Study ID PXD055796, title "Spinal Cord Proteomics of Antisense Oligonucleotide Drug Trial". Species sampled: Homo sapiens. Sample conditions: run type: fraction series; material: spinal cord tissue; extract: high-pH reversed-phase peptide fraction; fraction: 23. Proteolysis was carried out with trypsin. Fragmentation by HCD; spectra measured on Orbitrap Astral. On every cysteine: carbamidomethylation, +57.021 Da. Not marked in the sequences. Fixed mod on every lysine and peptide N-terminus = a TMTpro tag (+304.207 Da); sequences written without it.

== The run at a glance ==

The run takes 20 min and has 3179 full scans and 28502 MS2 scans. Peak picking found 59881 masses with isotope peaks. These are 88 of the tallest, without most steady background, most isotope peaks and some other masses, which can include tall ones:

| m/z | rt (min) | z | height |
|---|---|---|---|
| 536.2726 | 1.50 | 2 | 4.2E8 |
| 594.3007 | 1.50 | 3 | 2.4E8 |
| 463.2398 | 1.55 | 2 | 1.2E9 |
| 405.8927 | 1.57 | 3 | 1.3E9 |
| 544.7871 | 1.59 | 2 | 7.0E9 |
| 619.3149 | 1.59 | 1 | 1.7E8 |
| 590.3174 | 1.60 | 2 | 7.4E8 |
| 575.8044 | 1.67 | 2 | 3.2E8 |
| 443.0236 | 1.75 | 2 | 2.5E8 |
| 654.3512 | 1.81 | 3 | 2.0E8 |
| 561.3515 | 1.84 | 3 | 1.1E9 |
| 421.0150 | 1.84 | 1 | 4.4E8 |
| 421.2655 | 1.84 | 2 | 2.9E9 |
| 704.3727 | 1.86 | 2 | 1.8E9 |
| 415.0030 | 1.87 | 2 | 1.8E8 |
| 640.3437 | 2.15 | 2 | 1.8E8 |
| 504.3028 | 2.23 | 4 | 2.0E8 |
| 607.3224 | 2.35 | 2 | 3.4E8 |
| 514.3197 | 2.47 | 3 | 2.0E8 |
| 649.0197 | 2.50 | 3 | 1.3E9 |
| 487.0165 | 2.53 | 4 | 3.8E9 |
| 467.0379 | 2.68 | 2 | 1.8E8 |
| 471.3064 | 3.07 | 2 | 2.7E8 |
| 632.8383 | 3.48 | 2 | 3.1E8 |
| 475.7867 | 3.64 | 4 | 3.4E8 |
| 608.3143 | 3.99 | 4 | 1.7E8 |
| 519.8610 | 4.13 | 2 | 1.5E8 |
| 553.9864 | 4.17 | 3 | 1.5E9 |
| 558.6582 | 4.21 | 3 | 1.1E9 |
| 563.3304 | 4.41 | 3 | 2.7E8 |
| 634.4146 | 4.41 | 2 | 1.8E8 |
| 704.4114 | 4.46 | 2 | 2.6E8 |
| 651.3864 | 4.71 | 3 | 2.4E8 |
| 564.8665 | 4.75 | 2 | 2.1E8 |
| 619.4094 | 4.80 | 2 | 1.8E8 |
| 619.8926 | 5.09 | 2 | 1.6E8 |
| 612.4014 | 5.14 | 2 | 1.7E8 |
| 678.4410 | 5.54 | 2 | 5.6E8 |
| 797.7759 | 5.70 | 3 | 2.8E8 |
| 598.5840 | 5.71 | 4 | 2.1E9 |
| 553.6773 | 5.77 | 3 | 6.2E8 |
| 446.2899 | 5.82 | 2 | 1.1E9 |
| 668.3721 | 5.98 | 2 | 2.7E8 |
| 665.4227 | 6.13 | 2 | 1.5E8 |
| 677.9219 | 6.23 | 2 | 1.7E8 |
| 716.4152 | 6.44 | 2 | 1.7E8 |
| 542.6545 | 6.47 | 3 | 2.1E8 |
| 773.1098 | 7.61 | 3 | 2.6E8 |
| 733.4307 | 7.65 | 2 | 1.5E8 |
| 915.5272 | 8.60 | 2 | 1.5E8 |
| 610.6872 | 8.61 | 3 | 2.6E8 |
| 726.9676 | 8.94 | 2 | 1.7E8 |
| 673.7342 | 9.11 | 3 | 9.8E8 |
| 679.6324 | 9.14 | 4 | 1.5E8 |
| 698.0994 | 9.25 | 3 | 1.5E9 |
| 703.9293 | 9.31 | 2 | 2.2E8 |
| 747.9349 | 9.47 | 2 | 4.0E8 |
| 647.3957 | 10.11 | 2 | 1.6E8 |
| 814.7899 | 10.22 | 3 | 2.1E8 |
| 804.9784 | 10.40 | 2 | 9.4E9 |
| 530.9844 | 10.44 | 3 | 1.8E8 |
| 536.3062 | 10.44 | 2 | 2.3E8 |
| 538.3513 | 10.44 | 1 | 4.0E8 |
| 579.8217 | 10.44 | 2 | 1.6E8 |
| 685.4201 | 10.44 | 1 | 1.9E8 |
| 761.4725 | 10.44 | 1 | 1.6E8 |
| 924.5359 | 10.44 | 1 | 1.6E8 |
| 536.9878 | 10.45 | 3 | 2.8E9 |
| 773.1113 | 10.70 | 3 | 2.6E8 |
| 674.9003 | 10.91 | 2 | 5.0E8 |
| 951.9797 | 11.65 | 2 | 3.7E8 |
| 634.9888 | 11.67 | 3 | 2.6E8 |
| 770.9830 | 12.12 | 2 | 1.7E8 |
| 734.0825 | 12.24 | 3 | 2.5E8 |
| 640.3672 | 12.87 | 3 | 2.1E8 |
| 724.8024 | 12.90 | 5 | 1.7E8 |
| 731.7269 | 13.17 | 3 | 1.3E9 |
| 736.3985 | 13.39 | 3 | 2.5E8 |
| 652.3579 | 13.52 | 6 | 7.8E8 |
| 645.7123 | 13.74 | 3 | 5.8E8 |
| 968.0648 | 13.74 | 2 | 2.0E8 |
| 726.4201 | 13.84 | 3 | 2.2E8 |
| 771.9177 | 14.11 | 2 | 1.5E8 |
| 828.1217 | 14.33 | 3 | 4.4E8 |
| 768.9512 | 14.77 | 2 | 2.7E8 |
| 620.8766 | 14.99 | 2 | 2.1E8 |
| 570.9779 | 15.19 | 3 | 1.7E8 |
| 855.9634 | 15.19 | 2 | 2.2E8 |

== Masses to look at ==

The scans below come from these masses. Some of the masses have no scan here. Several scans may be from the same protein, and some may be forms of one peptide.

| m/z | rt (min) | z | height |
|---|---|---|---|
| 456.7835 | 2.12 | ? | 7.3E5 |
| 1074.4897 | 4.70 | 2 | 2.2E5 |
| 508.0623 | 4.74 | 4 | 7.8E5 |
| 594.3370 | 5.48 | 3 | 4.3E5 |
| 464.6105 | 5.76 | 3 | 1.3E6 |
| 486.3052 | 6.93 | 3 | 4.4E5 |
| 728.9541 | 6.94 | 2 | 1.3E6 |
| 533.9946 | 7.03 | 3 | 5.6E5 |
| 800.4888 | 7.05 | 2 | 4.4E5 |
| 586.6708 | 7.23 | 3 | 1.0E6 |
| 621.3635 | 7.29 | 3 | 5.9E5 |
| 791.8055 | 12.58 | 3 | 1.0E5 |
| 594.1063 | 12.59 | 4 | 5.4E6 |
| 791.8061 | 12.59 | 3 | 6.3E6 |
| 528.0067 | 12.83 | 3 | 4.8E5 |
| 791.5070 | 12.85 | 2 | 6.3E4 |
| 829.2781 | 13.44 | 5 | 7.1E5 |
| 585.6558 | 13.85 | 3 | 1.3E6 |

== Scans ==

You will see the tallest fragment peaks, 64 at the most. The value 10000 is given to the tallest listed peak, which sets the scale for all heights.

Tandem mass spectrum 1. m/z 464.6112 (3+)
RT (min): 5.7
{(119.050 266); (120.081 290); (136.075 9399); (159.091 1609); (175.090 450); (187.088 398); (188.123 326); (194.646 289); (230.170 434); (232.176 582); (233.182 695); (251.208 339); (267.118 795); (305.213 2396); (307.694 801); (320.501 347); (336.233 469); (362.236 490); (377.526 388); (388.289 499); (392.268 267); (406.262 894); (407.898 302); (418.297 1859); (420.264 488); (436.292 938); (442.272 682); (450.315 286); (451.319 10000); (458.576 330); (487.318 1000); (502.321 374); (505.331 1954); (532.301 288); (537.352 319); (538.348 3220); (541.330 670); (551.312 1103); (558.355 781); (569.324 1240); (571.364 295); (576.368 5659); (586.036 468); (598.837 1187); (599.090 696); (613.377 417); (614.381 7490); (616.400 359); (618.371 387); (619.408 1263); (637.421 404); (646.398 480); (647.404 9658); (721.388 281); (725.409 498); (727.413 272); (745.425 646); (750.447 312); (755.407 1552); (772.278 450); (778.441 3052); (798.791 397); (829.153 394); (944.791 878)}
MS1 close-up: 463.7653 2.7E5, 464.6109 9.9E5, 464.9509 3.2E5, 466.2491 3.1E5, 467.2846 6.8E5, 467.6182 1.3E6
Candidate: ISAAMYK [very strong, 99%]
Protein: Cytoplasmic FMR1-interacting protein 2 (CYFIP2, Q96F07)
Peaks accounted for: 451.32 = y_1, 614.38 = y_2, 307.69 = y_2^2, 745.43 = y_3, 418.30 = b_1, 505.33 = b_2, 576.37 = b_3, 647.40 = b_4, 778.44 = b_5, 727.41 = y_3-H2O, 487.32 = b_2-H2O, 558.36 = b_3-H2O, 619.41 = a_4, 750.45 = a_5, 136.08 = imm Y, 305.21 = tag ion

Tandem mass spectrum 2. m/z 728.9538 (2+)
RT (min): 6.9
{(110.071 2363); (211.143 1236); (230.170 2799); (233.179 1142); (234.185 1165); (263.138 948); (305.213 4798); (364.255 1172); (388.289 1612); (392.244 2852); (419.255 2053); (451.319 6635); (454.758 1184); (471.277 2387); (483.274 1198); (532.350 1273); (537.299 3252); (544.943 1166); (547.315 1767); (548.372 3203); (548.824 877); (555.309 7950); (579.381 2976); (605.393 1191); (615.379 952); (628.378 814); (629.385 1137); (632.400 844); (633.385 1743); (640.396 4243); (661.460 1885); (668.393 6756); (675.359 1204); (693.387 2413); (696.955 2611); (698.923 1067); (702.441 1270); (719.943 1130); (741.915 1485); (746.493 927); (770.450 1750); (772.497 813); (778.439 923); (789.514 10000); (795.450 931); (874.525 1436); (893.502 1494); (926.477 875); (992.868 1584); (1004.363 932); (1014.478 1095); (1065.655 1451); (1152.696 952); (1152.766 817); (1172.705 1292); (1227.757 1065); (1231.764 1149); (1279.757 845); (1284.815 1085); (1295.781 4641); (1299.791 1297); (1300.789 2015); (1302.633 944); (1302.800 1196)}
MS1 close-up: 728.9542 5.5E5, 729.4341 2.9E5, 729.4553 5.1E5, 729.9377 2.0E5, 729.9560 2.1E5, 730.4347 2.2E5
Candidate: NLTYPLK [strong, 95%]
Protein: Interferon-induced GTP-binding protein Mx2 (MX2, P20592)
Peaks accounted for: 451.32 = y_1, 661.46 = y_3, 419.26 = b_1, 532.35 = b_2, 633.39 = b_3, 893.50 = b_5, 615.38 = b_3-H2O, 778.44 = b_4-H2O, 605.39 = a_3, 719.94 = precursor-H2O^2, 305.21 = tag ion

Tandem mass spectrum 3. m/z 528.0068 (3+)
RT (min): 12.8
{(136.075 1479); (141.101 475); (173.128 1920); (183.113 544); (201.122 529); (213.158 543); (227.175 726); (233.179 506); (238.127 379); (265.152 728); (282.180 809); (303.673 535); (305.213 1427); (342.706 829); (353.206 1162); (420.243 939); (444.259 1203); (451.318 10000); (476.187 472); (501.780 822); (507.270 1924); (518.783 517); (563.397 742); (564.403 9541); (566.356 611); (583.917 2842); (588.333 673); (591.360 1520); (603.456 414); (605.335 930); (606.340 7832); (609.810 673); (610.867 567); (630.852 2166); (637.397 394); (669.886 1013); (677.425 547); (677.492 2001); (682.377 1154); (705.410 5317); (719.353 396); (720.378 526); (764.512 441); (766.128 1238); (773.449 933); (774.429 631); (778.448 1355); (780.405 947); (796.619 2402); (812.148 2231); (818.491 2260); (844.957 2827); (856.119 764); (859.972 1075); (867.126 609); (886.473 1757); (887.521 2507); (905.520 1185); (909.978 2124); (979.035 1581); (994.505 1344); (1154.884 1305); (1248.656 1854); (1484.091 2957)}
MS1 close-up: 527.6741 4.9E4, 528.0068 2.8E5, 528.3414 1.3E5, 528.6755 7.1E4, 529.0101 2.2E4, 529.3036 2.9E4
Candidate: DSVVLSLLK [very strong, 99%]
Protein: Centromere/kinetochore protein zw10 homolog (ZW10, O43264)
Peaks accounted for: 451.32 = y_1, 564.40 = y_2, 677.49 = y_3, 764.51 = y_4, 420.24 = b_1, 507.27 = b_2, 606.34 = b_3, 705.41 = b_4, 818.49 = b_5, 905.52 = b_6, 588.33 = b_3-H2O, 887.52 = b_6-H2O, 173.13 = int. LS-CO, 183.11 = int. LS-H2O, 201.12 = int. LS, 213.16 = int. VL, 227.18 = int. LL, 305.21 = tag ion

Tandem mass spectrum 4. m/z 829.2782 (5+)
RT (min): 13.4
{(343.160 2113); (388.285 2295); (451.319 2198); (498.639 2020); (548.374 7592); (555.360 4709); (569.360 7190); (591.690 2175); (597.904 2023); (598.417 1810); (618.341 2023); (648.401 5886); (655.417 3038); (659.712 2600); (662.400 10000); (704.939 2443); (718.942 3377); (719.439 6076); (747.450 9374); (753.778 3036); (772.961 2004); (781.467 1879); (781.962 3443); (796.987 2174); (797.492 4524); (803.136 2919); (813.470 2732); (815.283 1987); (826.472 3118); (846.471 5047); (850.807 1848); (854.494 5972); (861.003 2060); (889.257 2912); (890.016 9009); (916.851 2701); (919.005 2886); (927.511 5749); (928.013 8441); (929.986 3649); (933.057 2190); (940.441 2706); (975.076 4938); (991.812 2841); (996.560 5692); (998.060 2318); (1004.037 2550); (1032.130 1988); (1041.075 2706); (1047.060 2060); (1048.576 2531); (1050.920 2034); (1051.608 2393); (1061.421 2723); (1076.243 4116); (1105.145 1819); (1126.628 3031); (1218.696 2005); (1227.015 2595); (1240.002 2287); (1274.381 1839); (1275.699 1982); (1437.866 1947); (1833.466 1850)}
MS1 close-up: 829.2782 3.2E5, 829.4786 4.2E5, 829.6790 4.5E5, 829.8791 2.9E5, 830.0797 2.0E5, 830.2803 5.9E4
Candidate: KGTELWLGVDALGLNIYEHDDKLTPK [very strong, 99%]
Protein: Radixin (RDX, P35241)
Peaks accounted for: 451.32 = y_1, 548.37 = y_2, 597.90 = y_5^2, 655.42 = y_6^2, 781.47 = y_8^2, 927.51 = y_10^2, 1041.08 = y_12^2, 1275.70 = y_17^2, 850.81 = y_17^3, 569.36 = b_5^2, 662.40 = b_6^2, 718.94 = b_7^2, 747.45 = b_8^2, 796.99 = b_9^2, 854.49 = b_10^2, 890.02 = b_11^2, 975.08 = b_13^2, 772.96 = y_8-NH3^2, 919.01 = y_10-NH3^2, 343.16 = int. GVDA, 781.96 = y_8^2 iso1, 928.01 = y_10^2 iso1

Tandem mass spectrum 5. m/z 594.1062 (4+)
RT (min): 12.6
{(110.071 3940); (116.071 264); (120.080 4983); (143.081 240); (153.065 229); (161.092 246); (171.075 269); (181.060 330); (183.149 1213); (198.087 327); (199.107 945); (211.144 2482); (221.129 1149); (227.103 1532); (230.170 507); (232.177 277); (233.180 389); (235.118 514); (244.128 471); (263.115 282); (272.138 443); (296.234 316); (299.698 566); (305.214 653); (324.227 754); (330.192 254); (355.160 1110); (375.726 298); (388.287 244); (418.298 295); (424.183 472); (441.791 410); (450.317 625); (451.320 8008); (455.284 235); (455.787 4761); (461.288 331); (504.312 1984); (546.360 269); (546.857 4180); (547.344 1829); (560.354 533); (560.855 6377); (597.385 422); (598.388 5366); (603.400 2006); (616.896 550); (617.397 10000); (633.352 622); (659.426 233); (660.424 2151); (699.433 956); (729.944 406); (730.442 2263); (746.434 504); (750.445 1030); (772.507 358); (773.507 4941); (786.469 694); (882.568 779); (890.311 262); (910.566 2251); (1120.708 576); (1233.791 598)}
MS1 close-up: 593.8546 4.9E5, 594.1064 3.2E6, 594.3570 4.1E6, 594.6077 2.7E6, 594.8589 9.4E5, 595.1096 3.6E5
Candidate: LELLHPIIPEQSTFK [very strong, 99%]
Protein: Protein SGT1 homolog (SUGT1, Q9Y2Z0)
Peaks accounted for: 451.32 = y_1, 598.39 = y_2, 299.70 = y_2^2, 699.43 = y_3, 786.47 = y_4, 418.30 = b_1, 547.34 = b_2, 660.42 = b_3, 773.51 = b_4, 910.57 = b_5, 455.79 = b_5^2, 504.31 = b_6^2, 1120.71 = b_7, 560.86 = b_7^2, 1233.79 = b_8, 617.40 = b_8^2, 730.44 = b_10^2, 882.57 = a_5, 183.15 = int. PI-CO, 199.11 = int. PE-CO, 211.14 = int. PI, 227.10 = int. PE, 235.12 = int. HP, 324.23 = int. PII, 355.16 = int. PEQ, 461.29 = int. LLHP, 110.07 = imm H, 120.08 = imm F, 305.21 = tag ion

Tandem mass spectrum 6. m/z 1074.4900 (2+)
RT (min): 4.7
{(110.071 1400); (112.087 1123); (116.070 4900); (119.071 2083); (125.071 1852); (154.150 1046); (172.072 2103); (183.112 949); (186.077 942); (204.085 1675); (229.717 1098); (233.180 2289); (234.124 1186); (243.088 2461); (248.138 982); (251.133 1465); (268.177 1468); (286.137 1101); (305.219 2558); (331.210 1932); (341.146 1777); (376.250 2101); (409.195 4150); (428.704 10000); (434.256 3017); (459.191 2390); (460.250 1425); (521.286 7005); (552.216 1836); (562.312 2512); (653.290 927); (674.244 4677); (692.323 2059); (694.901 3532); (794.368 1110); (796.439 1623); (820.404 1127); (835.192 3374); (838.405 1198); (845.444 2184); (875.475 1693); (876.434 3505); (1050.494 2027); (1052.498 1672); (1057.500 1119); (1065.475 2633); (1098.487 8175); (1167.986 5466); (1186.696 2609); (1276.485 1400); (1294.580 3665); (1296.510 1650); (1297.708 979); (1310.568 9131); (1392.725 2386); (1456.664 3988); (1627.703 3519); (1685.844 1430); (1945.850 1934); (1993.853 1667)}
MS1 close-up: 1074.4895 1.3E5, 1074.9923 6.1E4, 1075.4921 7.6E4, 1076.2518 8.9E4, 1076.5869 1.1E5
Candidate: ESSETPDQFMTADETR [strong, 90%]
Protein: CD44 antigen (CD44, P16070)
Peaks accounted for: 692.32 = y_6, 1098.49 = y_9, 1310.57 = y_11, 1627.70 = y_14, 434.26 = b_1, 521.29 = b_2, 838.41 = b_5, 1050.49 = b_7, 1456.66 = b_10, 820.40 = b_5-H2O, 1065.48 = precursor-H2O^2, 341.15 = int. PDQ, 112.09 = imm R-NH3

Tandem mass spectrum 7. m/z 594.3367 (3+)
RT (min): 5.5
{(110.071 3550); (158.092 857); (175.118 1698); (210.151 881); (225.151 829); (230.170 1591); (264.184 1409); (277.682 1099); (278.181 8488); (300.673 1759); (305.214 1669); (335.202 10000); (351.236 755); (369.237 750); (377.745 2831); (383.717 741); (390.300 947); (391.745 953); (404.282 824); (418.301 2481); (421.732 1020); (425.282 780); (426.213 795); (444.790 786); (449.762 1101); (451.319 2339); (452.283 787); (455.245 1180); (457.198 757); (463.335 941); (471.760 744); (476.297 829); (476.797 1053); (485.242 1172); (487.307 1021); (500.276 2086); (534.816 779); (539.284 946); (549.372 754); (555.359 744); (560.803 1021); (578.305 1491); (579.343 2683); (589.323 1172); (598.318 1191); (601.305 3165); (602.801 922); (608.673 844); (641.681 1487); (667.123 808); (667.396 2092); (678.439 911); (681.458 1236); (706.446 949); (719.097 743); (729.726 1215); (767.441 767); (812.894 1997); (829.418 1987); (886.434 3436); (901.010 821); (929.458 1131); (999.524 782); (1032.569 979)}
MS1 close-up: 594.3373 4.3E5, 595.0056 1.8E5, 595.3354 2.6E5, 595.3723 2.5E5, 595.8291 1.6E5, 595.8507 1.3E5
Candidate: LHNILGVETGGPGGR [very strong, 99%]
Protein: Dual specificity tyrosine-phosphorylation-regulated kinase 1A (DYRK1A, Q13627)
Peaks accounted for: 175.12 = y_1, 601.31 = y_7, 829.42 = y_9, 886.43 = y_10, 999.52 = y_11, 418.30 = b_1, 555.36 = b_2, 278.18 = b_2^2, 335.20 = b_3^2, 391.75 = b_4^2, 476.80 = b_6^2, 158.09 = y_1-NH3, 426.21 = y_5-NH3, 390.30 = a_1, 110.07 = imm H, 305.21 = tag ion

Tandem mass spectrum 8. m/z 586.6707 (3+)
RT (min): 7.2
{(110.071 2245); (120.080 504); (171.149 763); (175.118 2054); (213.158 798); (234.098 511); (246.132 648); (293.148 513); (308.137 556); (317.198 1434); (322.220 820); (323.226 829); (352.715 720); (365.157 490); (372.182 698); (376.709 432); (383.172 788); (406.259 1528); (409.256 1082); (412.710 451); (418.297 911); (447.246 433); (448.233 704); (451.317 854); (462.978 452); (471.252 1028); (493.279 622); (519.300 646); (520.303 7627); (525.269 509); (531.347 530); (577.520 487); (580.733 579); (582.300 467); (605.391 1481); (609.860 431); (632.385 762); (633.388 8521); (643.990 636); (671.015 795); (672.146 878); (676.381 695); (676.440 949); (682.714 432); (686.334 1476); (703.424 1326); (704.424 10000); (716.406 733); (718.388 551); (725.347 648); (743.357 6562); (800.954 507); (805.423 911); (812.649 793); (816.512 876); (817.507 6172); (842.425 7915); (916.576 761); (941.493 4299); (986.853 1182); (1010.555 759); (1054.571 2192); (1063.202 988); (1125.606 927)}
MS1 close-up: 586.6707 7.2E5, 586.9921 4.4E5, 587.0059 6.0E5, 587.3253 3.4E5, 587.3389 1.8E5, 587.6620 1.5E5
Candidate: TNLALVVGTHSWR [very strong, 99%]
Protein: Sodium/calcium exchanger 3 (SLC8A3, P57103)
Peaks accounted for: 175.12 = y_1, 448.23 = y_3, 293.15 = y_4^2, 686.33 = y_5, 743.36 = y_6, 372.18 = y_6^2, 842.43 = y_7, 941.49 = y_8, 471.25 = y_8^2, 1054.57 = y_9, 1125.61 = y_10, 406.26 = b_1, 520.30 = b_2, 633.39 = b_3, 704.42 = b_4, 817.51 = b_5, 916.58 = b_6, 725.35 = y_6-H2O, 412.71 = y_7-H2O^2, 605.39 = a_3, 213.16 = int. LV, 110.07 = imm H

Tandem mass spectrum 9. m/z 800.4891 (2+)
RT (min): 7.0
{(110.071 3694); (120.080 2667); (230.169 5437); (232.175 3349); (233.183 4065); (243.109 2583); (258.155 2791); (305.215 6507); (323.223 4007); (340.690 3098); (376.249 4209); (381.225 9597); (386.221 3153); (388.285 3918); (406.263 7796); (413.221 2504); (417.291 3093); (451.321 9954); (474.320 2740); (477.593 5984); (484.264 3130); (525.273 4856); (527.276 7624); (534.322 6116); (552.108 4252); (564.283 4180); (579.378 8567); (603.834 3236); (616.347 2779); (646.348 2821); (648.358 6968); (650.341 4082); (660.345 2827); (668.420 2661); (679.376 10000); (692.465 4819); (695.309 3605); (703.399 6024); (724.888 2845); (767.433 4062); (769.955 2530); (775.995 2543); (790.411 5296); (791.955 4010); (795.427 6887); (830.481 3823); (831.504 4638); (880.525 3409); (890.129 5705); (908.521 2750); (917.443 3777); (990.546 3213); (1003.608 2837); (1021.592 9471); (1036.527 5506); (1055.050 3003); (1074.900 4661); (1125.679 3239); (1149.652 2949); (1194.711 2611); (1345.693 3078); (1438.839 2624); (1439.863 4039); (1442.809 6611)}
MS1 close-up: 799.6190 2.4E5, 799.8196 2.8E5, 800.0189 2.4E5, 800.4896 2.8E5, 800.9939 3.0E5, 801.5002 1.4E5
Candidate: TQNFLIQK [very strong, 99%]
Protein: B-cell lymphoma/leukemia 10 (BCL10, O95999)
Peaks accounted for: 451.32 = y_1, 579.38 = y_2, 692.47 = y_3, 1194.71 = y_7, 406.26 = b_1, 534.32 = b_2, 648.36 = b_3, 795.43 = b_4, 908.52 = b_5, 1021.59 = b_6, 1149.65 = b_7, 1003.61 = b_6-H2O, 767.43 = a_4, 880.53 = a_5, 120.08 = imm F, 305.22 = tag ion

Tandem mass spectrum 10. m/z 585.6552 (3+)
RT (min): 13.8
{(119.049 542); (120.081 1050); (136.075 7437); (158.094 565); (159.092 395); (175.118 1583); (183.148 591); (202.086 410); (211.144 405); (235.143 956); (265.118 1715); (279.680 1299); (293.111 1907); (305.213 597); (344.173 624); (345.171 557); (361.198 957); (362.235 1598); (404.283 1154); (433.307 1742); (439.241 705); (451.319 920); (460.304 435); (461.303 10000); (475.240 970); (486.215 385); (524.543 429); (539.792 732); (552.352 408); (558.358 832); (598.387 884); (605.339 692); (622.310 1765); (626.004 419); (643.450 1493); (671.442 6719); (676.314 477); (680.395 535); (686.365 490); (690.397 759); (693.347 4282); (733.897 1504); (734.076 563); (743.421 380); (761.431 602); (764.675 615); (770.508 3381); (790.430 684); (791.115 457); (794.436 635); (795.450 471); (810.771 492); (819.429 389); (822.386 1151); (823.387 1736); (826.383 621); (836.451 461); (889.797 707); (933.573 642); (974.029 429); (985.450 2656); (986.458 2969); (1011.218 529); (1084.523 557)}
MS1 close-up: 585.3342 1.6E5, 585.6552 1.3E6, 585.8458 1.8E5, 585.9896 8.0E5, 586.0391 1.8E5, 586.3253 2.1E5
Candidate: GVPLVYEAFNWR [very strong, 99%]
Protein: Phosphoenolpyruvate carboxykinase [GTP], mitochondrial (PCK2, Q16822)
Peaks accounted for: 175.12 = y_1, 361.20 = y_2, 475.24 = y_3, 622.31 = y_4, 693.35 = y_5, 822.39 = y_6, 985.45 = y_7, 1084.52 = y_8, 362.24 = b_1, 461.30 = b_2, 558.36 = b_3, 671.44 = b_4, 770.51 = b_5, 933.57 = b_6, 158.09 = y_1-NH3, 344.17 = y_2-NH3, 676.31 = y_5-NH3, 433.31 = a_2, 643.45 = a_4, 183.15 = int. PL-CO, 211.14 = int. PL, 265.12 = int. YE-CO, 293.11 = int. YE, 120.08 = imm F, 136.08 = imm Y, 159.09 = imm W, 305.21 = tag ion, 986.46 = y_7 iso1

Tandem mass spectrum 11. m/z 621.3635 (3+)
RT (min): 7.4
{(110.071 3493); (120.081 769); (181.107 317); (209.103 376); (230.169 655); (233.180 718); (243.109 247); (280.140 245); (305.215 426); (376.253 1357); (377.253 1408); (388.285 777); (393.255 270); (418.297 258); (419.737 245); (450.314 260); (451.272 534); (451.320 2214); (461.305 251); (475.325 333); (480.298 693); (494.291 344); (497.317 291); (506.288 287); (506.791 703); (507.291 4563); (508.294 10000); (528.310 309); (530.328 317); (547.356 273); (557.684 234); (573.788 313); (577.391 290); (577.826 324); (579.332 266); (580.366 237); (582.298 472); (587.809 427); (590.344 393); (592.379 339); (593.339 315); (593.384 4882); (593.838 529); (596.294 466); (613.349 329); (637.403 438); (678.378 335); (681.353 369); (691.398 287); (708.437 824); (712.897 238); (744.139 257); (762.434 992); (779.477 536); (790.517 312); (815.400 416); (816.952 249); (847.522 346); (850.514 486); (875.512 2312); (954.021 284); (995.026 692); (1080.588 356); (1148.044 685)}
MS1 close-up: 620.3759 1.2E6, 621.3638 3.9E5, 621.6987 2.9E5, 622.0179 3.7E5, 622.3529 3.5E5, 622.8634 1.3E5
Candidate: LGDTALHAAAWK [very strong, 99%]
Protein: Osteoclast-stimulating factor 1 (OSTF1, Q92882)
Peaks accounted for: 451.32 = y_1, 637.40 = y_2, 708.44 = y_3, 779.48 = y_4, 850.51 = y_5, 494.29 = y_6^2, 418.30 = b_1, 475.33 = b_2, 590.34 = b_3, 691.40 = b_4, 762.43 = b_5, 875.51 = b_6, 506.79 = b_7^2, 577.83 = b_9^2, 613.35 = b_10^2, 847.52 = a_6, 280.14 = int. HAA, 110.07 = imm H, 305.22 = tag ion

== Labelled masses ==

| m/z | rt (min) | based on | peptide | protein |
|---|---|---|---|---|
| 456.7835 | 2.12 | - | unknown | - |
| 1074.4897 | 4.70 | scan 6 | ESSETPDQFMTADETR | CD44 |
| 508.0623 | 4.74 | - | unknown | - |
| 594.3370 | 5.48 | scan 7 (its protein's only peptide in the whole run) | LHNILGVETGGPGGR | DYRK1A (rests on one peptide) |
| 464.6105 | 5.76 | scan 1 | ISAAMYK | CYFIP2 |
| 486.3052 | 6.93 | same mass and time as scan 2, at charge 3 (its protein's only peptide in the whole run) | NLTYPLK | MX2 (rests on one peptide) |
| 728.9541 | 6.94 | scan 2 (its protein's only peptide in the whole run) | NLTYPLK | MX2 (rests on one peptide) |
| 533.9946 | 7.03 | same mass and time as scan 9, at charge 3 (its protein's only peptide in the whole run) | TQNFLIQK | BCL10 (rests on one peptide) |
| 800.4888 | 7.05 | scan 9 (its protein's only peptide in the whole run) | TQNFLIQK | BCL10 (rests on one peptide) |
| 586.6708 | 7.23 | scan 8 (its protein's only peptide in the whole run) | TNLALVVGTHSWR | SLC8A3 (rests on one peptide) |
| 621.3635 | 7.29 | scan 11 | LGDTALHAAAWK | OSTF1 |
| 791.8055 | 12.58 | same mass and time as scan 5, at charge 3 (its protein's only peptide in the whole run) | LELLHPIIPEQSTFK | SUGT1 (rests on one peptide) |
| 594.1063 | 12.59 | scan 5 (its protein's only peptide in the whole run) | LELLHPIIPEQSTFK | SUGT1 (rests on one peptide) |
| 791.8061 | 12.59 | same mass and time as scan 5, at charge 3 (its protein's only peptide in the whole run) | LELLHPIIPEQSTFK | SUGT1 (rests on one peptide) |
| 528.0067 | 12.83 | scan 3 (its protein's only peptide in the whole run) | DSVVLSLLK | ZW10 (rests on one peptide) |
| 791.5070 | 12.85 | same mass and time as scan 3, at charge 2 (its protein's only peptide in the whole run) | DSVVLSLLK | ZW10 (rests on one peptide) |
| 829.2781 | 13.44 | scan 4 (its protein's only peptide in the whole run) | KGTELWLGVDALGLNIYEHDDKLTPK | RDX (rests on one peptide) |
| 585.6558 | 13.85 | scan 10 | GVPLVYEAFNWR | PCK2 |